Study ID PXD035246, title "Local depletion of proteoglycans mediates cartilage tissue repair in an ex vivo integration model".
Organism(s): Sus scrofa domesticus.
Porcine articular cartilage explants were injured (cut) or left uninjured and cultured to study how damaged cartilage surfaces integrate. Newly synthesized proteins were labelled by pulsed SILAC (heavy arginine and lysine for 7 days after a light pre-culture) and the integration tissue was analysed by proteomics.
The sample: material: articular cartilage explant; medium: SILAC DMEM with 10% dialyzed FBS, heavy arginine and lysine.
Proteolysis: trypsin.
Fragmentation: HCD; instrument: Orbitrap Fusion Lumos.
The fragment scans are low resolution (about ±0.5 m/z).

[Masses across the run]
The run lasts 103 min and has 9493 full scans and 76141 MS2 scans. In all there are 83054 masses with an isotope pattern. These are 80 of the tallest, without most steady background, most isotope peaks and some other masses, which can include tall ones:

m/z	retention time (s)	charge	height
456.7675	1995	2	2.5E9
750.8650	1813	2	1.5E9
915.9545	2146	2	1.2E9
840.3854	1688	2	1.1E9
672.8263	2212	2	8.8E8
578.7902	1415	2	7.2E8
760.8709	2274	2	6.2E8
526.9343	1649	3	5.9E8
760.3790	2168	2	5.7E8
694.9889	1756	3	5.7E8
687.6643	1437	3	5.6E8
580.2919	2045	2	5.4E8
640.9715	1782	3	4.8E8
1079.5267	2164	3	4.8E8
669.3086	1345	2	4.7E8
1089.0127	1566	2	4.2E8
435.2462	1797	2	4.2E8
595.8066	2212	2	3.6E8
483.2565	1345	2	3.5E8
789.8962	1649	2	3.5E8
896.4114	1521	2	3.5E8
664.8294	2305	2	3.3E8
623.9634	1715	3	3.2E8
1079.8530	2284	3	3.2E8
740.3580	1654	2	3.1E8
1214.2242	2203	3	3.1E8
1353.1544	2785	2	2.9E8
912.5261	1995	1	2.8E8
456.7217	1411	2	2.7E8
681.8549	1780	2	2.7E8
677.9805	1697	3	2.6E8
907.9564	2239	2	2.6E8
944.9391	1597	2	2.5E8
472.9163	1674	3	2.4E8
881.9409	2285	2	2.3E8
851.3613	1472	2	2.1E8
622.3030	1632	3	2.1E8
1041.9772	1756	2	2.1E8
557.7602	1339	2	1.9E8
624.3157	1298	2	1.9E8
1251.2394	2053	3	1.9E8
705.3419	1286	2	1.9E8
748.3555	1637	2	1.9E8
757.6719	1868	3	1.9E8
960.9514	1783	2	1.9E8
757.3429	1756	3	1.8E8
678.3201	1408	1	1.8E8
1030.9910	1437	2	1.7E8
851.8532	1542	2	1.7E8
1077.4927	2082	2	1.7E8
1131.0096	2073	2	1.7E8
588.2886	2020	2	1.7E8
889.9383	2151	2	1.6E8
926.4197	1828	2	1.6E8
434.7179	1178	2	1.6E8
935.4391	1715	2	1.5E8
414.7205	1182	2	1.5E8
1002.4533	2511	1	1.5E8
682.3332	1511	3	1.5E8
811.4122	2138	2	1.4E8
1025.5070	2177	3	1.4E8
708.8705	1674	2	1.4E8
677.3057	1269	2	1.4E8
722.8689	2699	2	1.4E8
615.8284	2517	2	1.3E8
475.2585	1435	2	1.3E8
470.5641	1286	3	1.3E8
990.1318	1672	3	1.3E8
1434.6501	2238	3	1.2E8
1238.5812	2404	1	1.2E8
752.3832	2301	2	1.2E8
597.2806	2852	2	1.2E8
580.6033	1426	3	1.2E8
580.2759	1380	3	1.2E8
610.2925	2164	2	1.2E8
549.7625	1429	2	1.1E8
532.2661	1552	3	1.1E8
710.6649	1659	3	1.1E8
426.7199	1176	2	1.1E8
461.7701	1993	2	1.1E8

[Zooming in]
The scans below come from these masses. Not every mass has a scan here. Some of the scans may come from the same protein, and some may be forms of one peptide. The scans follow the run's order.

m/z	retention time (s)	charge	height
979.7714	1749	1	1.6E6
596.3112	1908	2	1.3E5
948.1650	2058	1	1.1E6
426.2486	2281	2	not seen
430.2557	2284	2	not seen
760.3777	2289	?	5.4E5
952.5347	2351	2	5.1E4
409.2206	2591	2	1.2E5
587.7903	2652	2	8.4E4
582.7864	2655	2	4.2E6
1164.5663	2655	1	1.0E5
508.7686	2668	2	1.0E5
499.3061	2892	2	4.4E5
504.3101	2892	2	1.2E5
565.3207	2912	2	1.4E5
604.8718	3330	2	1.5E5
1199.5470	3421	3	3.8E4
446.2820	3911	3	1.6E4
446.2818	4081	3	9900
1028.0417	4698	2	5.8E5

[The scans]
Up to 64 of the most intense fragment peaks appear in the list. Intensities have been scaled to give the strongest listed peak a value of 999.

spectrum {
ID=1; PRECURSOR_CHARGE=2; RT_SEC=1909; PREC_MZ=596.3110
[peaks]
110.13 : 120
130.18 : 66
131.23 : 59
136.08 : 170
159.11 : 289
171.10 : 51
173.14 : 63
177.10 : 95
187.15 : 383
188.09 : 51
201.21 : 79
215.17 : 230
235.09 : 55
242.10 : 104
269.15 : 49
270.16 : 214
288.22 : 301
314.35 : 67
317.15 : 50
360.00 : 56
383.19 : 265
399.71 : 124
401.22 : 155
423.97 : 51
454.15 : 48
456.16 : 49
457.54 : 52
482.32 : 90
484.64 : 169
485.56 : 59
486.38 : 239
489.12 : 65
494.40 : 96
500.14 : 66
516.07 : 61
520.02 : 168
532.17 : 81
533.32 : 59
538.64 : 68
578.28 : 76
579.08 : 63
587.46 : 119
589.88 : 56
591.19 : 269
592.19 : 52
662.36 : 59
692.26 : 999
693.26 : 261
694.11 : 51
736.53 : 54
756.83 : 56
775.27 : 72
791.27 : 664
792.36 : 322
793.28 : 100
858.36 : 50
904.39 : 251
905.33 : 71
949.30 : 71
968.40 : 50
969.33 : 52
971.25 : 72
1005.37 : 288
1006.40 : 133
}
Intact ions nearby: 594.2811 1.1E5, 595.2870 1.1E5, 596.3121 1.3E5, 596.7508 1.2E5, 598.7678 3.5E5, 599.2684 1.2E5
Candidate peptides: {"SVTLVTAC[Carbamidomethyl]GQR": "99%"}
Ions assigned: 159.11 (a2); 187.15 (b2); 270.16 (b3-H2O); 288.22 (b3); 360.00 (y3); 383.19 (b4-H2O); 401.22 (b4); 482.32 (b5-H2O); 494.40 (y9-H2O 2+); 500.14 (b5); 520.02 (y4); 587.46 (precursor-H2O 2+); 591.19 (y5); 592.19 (y5 isotope); 692.26 (y6); 693.26 (y6 isotope); 791.27 (y7); 792.36 (y7 isotope); 904.39 (y8); 905.33 (y8 isotope); 1005.37 (y9); 1006.40 (y9 isotope)

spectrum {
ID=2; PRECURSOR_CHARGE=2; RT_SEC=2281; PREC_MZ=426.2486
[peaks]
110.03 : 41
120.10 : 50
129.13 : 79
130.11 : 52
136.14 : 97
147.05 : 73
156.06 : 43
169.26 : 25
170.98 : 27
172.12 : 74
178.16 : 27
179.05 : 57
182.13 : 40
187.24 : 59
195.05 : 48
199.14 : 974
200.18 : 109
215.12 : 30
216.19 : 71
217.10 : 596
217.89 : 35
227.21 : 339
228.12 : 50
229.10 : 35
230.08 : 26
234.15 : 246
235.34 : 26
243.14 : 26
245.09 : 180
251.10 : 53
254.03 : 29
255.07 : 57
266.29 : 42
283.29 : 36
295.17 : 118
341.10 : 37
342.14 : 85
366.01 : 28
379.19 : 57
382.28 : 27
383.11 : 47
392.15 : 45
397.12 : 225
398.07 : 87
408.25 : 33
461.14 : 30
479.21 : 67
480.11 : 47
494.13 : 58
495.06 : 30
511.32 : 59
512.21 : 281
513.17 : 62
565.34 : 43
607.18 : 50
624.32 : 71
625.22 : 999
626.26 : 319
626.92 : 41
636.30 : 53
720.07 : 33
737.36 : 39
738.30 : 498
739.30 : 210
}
Candidate peptides: {"ILLDYSK": "98%"}
Ions assigned: 136.14 (Imm-Y); 147.05 (y1); 199.14 (a2); 217.10 (y2-NH3); 227.21 (b2); 234.15 (y2); 379.19 (y3-H2O); 397.12 (y3); 494.13 (y4-H2O); 512.21 (y4); 513.17 (y4 isotope); 625.22 (y5); 626.26 (y5 isotope); 738.30 (y6); 739.30 (y6 isotope)

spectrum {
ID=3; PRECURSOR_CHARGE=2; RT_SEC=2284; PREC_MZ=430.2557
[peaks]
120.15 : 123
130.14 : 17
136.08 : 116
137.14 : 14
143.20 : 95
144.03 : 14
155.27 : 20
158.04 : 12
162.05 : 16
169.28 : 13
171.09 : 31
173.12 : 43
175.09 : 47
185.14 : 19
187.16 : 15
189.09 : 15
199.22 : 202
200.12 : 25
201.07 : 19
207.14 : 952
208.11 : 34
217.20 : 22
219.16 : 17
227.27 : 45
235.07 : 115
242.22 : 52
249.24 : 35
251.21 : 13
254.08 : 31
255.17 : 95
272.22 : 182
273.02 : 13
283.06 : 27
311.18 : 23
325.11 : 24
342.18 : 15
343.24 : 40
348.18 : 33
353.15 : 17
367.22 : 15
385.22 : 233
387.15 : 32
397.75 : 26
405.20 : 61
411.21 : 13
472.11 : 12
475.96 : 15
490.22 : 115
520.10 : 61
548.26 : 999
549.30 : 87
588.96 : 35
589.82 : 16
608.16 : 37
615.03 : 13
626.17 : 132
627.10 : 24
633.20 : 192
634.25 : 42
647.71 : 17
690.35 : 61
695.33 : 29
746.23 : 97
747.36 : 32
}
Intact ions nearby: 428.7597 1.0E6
Relative to scan 2, this peptide measures about 8.01 Da heavier. The peaks in common include that scan's b2. Shifted by that mass: that scan's y2 to 242.22, y3 to 405.20, y4 to 520.10, y5 to 633.20, y6 to 746.23.
Candidate peptides: {"ILLDYSK[Label:13C(6)15N(2)]": "90%"}
Ions assigned: 136.08 (Imm-Y); 199.22 (a2); 227.27 (b2); 242.22 (y2); 387.15 (y3-H2O); 405.20 (y3); 520.10 (y4); 633.20 (y5); 634.25 (y5 isotope); 746.23 (y6); 747.36 (y6 isotope)

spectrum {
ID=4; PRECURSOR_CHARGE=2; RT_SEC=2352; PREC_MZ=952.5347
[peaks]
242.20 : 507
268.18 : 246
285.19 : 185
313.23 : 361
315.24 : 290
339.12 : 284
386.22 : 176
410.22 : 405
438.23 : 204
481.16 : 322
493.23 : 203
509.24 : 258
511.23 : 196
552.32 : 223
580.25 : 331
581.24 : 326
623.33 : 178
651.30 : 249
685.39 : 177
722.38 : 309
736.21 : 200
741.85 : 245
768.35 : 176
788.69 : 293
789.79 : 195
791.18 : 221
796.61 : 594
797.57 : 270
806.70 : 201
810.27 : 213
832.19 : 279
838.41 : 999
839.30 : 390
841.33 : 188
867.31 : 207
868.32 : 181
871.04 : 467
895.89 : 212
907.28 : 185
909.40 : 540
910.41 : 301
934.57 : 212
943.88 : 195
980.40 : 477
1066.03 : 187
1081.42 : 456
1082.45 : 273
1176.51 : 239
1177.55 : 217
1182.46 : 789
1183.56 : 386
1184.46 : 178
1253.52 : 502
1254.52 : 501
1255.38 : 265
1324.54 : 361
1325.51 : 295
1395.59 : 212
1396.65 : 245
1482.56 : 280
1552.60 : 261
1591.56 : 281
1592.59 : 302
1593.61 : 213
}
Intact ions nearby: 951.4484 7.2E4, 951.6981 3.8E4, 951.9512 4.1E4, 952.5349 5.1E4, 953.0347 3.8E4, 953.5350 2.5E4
Candidate peptides: {"VAAAPVAAATTAAPAAAAAAPAK": "99%"}
Ions assigned: 242.20 (b3); 285.19 (a4); 313.23 (b4); 315.24 (y3); 386.22 (y4); 410.22 (b5); 481.16 (a6); 509.24 (b6); 511.23 (y6-NH3); 552.32 (a7); 580.25 (b7); 623.33 (a8); 651.30 (b8); 722.38 (b9); 796.61 (y19 2+); 832.19 (y20 2+); 838.41 (y10); 839.30 (y10 isotope); 867.31 (y21 2+); 909.40 (y11); 910.41 (y11 isotope); 980.40 (y12); 1081.42 (y13); 1082.45 (y13 isotope); 1182.46 (y14); 1183.56 (y14 isotope); 1253.52 (y15); 1324.54 (y16); 1325.51 (y16 isotope); 1395.59 (y17); 1591.56 (y19); 1592.59 (y19 isotope)

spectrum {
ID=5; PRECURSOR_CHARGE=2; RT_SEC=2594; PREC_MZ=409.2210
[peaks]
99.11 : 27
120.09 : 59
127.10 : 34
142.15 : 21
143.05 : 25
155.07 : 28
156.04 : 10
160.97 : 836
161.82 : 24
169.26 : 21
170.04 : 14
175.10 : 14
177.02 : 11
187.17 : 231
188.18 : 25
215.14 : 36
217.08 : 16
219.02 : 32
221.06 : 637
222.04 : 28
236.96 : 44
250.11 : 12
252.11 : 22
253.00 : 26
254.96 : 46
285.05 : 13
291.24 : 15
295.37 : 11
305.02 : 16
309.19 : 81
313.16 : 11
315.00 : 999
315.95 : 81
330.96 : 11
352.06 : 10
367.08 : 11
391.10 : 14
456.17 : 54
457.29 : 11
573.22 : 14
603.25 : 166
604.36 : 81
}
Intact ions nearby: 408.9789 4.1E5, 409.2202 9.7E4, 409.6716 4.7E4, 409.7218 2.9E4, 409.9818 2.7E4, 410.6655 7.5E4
Candidate peptides: {"DVFFGPK[Label:13C(6)15N(2)]": "90%"}
Ions assigned: 120.09 (Imm-F); 155.07 (y1); 187.17 (a2); 215.14 (b2); 252.11 (y2); 309.19 (y3); 456.17 (y4); 457.29 (y4 isotope); 603.25 (y5); 604.36 (y5 isotope)

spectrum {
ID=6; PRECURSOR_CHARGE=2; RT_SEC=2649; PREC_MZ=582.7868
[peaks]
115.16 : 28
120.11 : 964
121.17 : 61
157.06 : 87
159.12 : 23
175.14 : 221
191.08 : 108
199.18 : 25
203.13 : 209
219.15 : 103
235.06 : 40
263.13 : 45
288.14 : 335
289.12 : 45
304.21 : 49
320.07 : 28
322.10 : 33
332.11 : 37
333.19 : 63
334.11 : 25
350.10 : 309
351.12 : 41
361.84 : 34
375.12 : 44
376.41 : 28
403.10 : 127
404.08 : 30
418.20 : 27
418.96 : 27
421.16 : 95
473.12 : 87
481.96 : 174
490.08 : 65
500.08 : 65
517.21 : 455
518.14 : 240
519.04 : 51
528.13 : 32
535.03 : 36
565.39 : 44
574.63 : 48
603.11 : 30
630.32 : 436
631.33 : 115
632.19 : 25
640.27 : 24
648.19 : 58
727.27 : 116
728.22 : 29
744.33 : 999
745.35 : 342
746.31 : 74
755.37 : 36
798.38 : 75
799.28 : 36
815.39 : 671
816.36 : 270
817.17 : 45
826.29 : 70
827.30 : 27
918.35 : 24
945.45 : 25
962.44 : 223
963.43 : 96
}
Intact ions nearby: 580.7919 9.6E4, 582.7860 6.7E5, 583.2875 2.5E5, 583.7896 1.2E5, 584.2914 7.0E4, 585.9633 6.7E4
Candidate peptides: {"SDFANLNDLR": "99%"}
Ions assigned: 120.11 (Imm-F); 157.06 (y1-H2O); 175.14 (y1); 203.13 (b2); 288.14 (y2); 322.10 (a3); 332.11 (b3-H2O); 350.10 (b3); 351.12 (b3 isotope); 403.10 (b4-H2O or y3); 421.16 (b4); 481.96 (y8 2+); 517.21 (y4); 535.03 (b5); 630.32 (y5); 631.33 (y5 isotope); 648.19 (b6); 727.27 (y6-NH3); 728.22 (y6-NH3 isotope); 744.33 (y6); 745.35 (y6 isotope); 798.38 (y7-NH3); 799.28 (y7-NH3 isotope); 815.39 (y7); 816.36 (y7 isotope); 945.45 (y8-NH3); 962.44 (y8); 963.43 (y8 isotope)

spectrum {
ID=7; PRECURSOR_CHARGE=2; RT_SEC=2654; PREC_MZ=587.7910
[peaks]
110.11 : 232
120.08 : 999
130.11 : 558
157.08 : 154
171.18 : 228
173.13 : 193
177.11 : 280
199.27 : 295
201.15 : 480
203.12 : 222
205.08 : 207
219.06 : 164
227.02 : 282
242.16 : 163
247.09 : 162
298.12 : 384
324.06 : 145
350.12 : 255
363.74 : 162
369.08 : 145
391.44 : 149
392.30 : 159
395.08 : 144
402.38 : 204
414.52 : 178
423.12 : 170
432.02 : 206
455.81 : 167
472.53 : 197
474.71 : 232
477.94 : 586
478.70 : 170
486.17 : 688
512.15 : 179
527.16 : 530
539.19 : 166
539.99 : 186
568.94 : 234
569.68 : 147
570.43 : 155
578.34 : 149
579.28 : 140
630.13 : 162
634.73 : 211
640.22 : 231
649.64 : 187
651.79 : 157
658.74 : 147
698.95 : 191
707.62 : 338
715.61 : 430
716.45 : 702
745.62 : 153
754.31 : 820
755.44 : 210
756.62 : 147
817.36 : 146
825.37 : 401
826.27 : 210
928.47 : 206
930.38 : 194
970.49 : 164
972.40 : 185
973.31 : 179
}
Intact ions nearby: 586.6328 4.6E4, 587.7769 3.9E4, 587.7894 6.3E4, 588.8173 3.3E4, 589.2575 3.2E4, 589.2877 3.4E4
Against scan 6, this peptide measures about 10.01 Da heavier. Recurring here: that scan's b2 and b3. Shifted by that mass: that scan's y2 to 298.12, y4 to 527.16, y5 to 640.22, y6 to 754.31, y7 to 825.37.
Candidate peptides: {"SDFANLNDLR[Label:13C(6)15N(4)]": "99%"}
Ions assigned: 120.08 (Imm-F); 203.12 (b2); 298.12 (y2); 350.12 (b3); 527.16 (y4); 630.13 (b6-H2O); 640.22 (y5); 754.31 (y6); 755.44 (y6 isotope); 825.37 (y7); 826.27 (y7 isotope); 972.40 (y8 or b9-H2O)

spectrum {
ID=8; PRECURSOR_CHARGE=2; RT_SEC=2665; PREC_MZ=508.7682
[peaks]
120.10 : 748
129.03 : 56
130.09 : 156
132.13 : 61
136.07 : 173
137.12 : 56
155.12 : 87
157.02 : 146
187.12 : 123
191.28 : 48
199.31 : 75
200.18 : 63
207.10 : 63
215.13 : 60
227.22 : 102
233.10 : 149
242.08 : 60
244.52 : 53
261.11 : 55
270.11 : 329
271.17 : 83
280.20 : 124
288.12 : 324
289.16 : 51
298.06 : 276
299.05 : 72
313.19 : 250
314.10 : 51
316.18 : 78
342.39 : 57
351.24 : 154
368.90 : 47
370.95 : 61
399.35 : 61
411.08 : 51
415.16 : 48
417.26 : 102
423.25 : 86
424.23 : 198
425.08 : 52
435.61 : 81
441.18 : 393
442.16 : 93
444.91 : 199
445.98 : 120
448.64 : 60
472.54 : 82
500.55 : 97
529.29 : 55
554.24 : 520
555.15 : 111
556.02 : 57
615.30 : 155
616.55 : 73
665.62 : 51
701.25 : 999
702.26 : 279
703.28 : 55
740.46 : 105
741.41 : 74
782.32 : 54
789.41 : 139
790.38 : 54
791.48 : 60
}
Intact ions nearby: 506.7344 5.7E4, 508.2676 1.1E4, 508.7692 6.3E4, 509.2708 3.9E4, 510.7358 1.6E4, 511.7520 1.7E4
Candidate peptides: {"EWFLQSAK[Label:13C(6)15N(2)]": "99%"}
Ions assigned: 120.10 (Imm-F); 155.12 (y1); 288.12 (a2); 298.06 (b2-H2O); 313.19 (y3); 316.18 (b2); 351.24 (y6 2+); 423.25 (y4-H2O); 424.23 (y4-NH3); 425.08 (y4-NH3 isotope); 441.18 (y4); 442.16 (y4 isotope); 554.24 (y5); 555.15 (y5 isotope); 701.25 (y6); 702.26 (y6 isotope); 791.48 (b6)

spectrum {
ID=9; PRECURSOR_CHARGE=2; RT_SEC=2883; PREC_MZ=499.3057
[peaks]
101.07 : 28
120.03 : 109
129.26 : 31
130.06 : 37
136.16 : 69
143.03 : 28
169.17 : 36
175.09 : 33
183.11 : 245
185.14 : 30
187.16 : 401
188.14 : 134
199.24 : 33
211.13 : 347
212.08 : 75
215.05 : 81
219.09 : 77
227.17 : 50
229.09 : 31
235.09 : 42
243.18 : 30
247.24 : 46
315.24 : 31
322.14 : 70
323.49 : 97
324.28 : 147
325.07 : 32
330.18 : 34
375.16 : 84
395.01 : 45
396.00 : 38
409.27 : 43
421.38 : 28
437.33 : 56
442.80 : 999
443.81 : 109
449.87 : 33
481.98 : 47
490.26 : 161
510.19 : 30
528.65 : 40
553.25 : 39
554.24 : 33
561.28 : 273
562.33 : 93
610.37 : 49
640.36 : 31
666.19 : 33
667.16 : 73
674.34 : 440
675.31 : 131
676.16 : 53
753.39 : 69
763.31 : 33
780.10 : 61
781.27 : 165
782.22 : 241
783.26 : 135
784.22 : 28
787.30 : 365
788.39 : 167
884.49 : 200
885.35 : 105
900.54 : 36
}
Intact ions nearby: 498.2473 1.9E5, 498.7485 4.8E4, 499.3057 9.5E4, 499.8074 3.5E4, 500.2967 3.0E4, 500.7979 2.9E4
Candidate peptides: {"IPLLADVTR": "99%"}
Ions assigned: 175.09 (y1); 183.11 (a2); 211.13 (b2); 324.28 (b3); 375.16 (y3); 409.27 (a4); 437.33 (b4); 442.80 (y8 2+); 561.28 (y5); 562.33 (y5 isotope); 674.34 (y6); 675.31 (y6 isotope); 787.30 (y7); 788.39 (y7 isotope); 884.49 (y8); 885.35 (y8 isotope)

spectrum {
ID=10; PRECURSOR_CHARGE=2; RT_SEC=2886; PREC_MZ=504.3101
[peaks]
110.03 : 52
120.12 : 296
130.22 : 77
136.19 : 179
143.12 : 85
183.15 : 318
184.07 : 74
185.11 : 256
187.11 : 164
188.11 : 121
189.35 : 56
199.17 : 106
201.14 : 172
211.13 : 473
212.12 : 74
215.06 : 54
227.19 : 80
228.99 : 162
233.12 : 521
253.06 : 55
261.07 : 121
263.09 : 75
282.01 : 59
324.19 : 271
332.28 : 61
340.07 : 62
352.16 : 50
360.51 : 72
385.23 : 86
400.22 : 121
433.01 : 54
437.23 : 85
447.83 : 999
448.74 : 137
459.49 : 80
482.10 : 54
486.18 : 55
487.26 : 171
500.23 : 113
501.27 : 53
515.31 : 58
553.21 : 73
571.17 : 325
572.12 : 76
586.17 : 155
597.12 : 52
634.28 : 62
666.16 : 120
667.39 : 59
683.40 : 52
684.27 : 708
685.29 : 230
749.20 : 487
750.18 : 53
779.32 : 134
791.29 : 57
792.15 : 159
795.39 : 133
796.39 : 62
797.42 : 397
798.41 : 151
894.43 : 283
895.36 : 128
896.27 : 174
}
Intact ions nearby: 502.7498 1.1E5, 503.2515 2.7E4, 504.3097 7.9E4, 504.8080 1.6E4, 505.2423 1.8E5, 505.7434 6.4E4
Compared with scan 9, the neutral mass is about 10.01 Da heavier. The peaks in common include that scan's b2, b3 and b4. Shifted by that mass: that scan's y1 to 185.11, y3 to 385.23, y5 to 571.17, y6 to 684.27, y7 to 797.42.
Candidate peptides: {"IPLLADVTR[Label:13C(6)15N(4)]": "99%"}
Ions assigned: 183.15 (a2); 185.11 (y1); 211.13 (b2); 324.19 (b3); 385.23 (y3); 437.23 (b4); 447.83 (y8 2+); 500.23 (y4); 553.21 (y5-H2O); 571.17 (y5); 572.12 (y5 isotope); 684.27 (y6); 685.29 (y6 isotope); 797.42 (y7); 798.41 (y7 isotope); 894.43 (y8); 895.36 (y8 isotope)

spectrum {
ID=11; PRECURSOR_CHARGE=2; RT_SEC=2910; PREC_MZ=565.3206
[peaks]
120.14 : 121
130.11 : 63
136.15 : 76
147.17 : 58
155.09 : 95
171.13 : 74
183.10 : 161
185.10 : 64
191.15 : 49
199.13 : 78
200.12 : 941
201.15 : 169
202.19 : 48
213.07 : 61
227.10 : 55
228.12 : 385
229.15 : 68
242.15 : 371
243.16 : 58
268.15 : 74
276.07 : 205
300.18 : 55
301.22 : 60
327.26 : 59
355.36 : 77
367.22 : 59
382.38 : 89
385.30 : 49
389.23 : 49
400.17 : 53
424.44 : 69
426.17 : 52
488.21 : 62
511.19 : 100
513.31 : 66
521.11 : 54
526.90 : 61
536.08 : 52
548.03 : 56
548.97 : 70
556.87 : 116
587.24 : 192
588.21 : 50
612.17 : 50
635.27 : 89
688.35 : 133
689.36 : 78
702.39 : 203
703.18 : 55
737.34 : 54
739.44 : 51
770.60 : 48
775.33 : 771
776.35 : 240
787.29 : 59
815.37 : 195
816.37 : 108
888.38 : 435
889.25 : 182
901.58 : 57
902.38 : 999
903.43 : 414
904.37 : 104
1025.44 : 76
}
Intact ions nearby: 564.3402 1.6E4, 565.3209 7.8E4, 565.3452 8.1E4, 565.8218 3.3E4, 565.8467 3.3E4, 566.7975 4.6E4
Candidate peptides: {"NLSLDYGVLK[Label:13C(6)15N(2)]": "99%"}
Ions assigned: 136.15 (Imm-Y); 155.09 (y1); 200.12 (a2); 228.12 (b2); 268.15 (y2); 367.22 (y3); 400.17 (a4); 587.24 (y5); 588.21 (y5 isotope); 688.35 (b6-H2O); 702.39 (y6); 815.37 (y7); 816.37 (y7 isotope); 902.38 (y8); 903.43 (y8 isotope)

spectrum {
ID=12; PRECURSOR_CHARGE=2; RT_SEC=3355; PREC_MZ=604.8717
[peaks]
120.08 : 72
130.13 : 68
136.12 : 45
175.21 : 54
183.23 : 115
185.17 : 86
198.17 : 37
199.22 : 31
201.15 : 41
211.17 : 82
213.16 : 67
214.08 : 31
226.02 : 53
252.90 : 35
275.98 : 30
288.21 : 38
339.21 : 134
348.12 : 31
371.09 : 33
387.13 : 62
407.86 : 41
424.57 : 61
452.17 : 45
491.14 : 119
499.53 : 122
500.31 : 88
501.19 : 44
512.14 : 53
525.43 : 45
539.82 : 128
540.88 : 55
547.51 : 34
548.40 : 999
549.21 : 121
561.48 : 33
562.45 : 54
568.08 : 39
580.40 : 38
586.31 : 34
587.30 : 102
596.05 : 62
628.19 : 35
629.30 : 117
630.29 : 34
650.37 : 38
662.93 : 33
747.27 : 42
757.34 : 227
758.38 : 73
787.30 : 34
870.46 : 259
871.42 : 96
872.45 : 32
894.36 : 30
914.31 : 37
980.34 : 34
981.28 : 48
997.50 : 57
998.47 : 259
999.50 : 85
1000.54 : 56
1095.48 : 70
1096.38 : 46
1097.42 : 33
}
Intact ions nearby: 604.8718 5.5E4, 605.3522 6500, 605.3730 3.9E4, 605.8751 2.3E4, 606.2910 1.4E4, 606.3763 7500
Candidate peptides: {"LPQLQELVLR": "99%"}
Ions assigned: 211.17 (b2); 288.21 (y2); 339.21 (b3); 387.13 (y3); 452.17 (b4); 499.53 (y8 2+); 500.31 (y4); 548.40 (y9 2+); 580.40 (b5); 629.30 (y5); 630.29 (y5 isotope); 757.34 (y6); 758.38 (y6 isotope); 870.46 (y7); 871.42 (y7 isotope); 998.47 (y8); 999.50 (y8 isotope); 1095.48 (y9); 1096.38 (y9 isotope)

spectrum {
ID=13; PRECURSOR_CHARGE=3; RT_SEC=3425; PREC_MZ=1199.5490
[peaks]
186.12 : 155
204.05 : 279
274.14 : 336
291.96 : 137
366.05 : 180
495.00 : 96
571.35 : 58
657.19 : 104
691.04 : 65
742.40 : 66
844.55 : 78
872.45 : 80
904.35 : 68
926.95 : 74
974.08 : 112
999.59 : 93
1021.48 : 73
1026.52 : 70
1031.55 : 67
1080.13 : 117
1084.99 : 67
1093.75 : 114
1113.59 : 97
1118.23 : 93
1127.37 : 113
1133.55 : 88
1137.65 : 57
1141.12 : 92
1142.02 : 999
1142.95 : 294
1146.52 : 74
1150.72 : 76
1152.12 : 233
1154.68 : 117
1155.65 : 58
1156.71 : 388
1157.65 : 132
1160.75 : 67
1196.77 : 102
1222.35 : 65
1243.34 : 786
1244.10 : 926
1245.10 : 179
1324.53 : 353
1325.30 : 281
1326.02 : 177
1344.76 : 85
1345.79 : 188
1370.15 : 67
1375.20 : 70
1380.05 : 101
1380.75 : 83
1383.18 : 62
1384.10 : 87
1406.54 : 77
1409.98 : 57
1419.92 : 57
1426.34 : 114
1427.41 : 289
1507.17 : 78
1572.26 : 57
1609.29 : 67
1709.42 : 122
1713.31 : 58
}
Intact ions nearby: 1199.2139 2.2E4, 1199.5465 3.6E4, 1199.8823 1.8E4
Candidate peptides: none found

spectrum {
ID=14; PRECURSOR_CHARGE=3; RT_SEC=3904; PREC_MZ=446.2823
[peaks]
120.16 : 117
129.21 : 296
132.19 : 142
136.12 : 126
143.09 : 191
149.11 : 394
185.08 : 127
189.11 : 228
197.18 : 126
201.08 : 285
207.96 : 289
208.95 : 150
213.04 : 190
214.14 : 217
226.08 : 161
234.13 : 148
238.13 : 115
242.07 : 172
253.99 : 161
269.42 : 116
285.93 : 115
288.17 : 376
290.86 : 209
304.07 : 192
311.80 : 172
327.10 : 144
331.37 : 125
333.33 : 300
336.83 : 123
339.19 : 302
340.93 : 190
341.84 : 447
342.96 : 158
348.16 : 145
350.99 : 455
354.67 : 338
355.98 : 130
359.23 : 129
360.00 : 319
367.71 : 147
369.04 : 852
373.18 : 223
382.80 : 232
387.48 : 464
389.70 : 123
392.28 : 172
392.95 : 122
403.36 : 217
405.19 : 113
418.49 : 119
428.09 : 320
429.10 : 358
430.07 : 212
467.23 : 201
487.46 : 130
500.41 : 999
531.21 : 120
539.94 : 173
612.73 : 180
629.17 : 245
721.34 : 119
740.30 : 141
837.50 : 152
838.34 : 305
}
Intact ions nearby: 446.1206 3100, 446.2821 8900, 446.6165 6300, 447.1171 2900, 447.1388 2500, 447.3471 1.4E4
Against scan 12, this peptide measures about 128.10 Da heavier. The peaks in common include that scan's y2, y3, y4 and y5. Moved by the same mass: that scan's b2 to 339.19 (b3 here), b3 to 467.23 (b4 here).
Candidate peptides: {"KLPQLQELVLR": "99%"}
Ions assigned: 214.14 (a2); 234.13 (b4 2+); 242.07 (b2); 288.17 (y2); 290.86 (b5 2+); 339.19 (b3); 354.67 (b6 2+); 387.48 (y3); 467.23 (b4); 500.41 (y4); 629.17 (y5); 837.50 (b7)

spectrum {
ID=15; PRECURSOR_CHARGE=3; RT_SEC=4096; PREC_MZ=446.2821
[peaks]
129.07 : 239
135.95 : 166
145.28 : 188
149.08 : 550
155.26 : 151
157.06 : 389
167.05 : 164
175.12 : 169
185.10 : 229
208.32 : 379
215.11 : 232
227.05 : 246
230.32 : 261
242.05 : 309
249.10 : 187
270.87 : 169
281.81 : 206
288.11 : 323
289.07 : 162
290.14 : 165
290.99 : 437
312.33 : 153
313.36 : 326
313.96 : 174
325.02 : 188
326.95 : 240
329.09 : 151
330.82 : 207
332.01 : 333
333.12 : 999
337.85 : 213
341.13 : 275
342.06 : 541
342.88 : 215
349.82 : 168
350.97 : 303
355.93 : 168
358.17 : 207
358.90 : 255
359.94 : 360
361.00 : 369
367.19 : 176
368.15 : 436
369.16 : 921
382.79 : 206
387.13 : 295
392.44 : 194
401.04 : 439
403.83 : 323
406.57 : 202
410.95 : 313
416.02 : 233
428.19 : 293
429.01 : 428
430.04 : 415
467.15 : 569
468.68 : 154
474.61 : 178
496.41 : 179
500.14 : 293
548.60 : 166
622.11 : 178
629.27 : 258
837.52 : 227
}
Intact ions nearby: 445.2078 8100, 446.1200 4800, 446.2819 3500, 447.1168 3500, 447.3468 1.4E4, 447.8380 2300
The same precursor as scan 14, but 3 min later. Recurring here: scan 14's b2, b4, b5 2+, y2, y3 and y5.
Candidate peptides: {"KLPQLQELVLR": "99%"}
Ions assigned: 157.06 (y1-H2O); 175.12 (y1); 242.05 (b2); 288.11 (y2); 290.99 (b5 2+); 369.16 (y3-H2O); 387.13 (y3); 467.15 (b4); 500.14 (y4 or y8 2+); 629.27 (y5)

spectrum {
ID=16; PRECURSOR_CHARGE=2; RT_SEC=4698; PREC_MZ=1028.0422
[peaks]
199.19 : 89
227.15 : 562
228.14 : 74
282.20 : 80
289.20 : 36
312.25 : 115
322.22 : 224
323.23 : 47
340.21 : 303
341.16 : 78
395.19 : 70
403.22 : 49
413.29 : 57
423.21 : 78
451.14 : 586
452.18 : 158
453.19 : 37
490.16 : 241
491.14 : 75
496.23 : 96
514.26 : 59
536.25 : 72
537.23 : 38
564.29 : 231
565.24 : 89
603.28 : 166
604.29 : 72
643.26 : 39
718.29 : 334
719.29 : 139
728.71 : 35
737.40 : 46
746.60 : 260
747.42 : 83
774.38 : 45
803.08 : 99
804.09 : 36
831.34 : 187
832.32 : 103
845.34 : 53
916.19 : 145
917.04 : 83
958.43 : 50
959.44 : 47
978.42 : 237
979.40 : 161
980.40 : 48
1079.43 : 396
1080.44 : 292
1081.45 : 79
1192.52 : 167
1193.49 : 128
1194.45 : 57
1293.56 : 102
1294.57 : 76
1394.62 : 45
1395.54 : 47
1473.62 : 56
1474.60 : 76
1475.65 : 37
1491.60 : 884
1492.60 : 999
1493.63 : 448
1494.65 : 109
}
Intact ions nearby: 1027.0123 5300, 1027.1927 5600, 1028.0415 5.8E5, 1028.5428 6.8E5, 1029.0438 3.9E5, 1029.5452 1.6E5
Candidate peptides: {"[Gln->pyro-Glu]-QLPELPTTLTFIDISNNR": "99%"}
Ions assigned: 289.20 (y2); 322.22 (b3); 403.22 (y3); 423.21 (a4); 451.14 (b4); 452.18 (b4 isotope); 490.16 (y4); 491.14 (y4 isotope); 536.25 (a5); 564.29 (b5); 565.24 (b5 isotope); 603.28 (y5); 604.29 (y5 isotope); 643.26 (b6-H2O); 718.29 (y6); 719.29 (y6 isotope); 737.40 (y13-H2O 2+); 746.60 (y13 2+); 803.08 (y14 2+); 831.34 (y7); 832.32 (y7 isotope); 845.34 (b8-H2O); 916.19 (y16 2+); 958.43 (b9-H2O); 978.42 (y8); 979.40 (y8 isotope); 1079.43 (y9); 1080.44 (y9 isotope); 1192.52 (y10); 1193.49 (y10 isotope); 1293.56 (y11); 1294.57 (y11 isotope); 1394.62 (y12); 1395.54 (y12 isotope); 1473.62 (y13-H2O); 1474.60 (y13-NH3); 1475.65 (y13-NH3 isotope); 1491.60 (y13); 1492.60 (y13 isotope)

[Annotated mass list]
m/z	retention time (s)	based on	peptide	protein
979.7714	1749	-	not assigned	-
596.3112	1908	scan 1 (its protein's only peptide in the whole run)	SVTLVTAC[Carbamidomethyl]GQR	COL27A1 (rests on one peptide)
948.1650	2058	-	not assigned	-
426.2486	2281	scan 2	ILLDYSK	GPI
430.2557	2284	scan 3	ILLDYSK[Label:13C(6)15N(2)]	GPI
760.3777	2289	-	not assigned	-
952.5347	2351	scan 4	VAAAPVAAATTAAPAAAAAAPAK	RPLP0
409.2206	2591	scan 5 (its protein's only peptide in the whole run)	DVFFGPK[Label:13C(6)15N(2)]	SCRG1 (rests on one peptide)
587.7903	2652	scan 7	SDFANLNDLR[Label:13C(6)15N(4)]	LRRNT domain-containing protein (A0A4X1SFV5)
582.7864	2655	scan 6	SDFANLNDLR	LRRNT domain-containing protein (A0A4X1SFV5)
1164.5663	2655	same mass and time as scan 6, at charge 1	SDFANLNDLR	LRRNT domain-containing protein (A0A4X1SFV5)
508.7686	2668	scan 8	EWFLQSAK[Label:13C(6)15N(2)]	GPI
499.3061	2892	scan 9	IPLLADVTR	PRDX2
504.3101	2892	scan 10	IPLLADVTR[Label:13C(6)15N(4)]	PRDX2
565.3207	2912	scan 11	NLSLDYGVLK[Label:13C(6)15N(2)]	PRDX2
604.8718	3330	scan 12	LPQLQELVLR	LRRNT domain-containing protein (A0A4X1SFV5)
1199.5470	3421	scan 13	not assigned	-
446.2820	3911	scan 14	KLPQLQELVLR	LRRNT domain-containing protein (A0A4X1SFV5)
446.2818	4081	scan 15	KLPQLQELVLR	LRRNT domain-containing protein (A0A4X1SFV5)
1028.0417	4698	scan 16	[Gln->pyro-Glu]-QLPELPTTLTFIDISNNR	LRRNT domain-containing protein (A0A4X1SFV5)

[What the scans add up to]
- Scans 2, 3 and 8: 2 peptides of Glucose-6-phosphate isomerase (GPI, P08059). These scans cover residues 51-57 and 227-234 of its 558 residues.
- Scans 6, 7, 12, 14, 15 and 16: 4 peptides of LRRNT domain-containing protein (A0A4X1SFV5). These scans cover residues 159-168, 187-197 and 203-220 of its 320 residues.
- Scans 9, 10 and 11: 2 peptides of Peroxiredoxin-2 (PRDX2, P52552). These scans cover residues 62-80 of its 127 residues.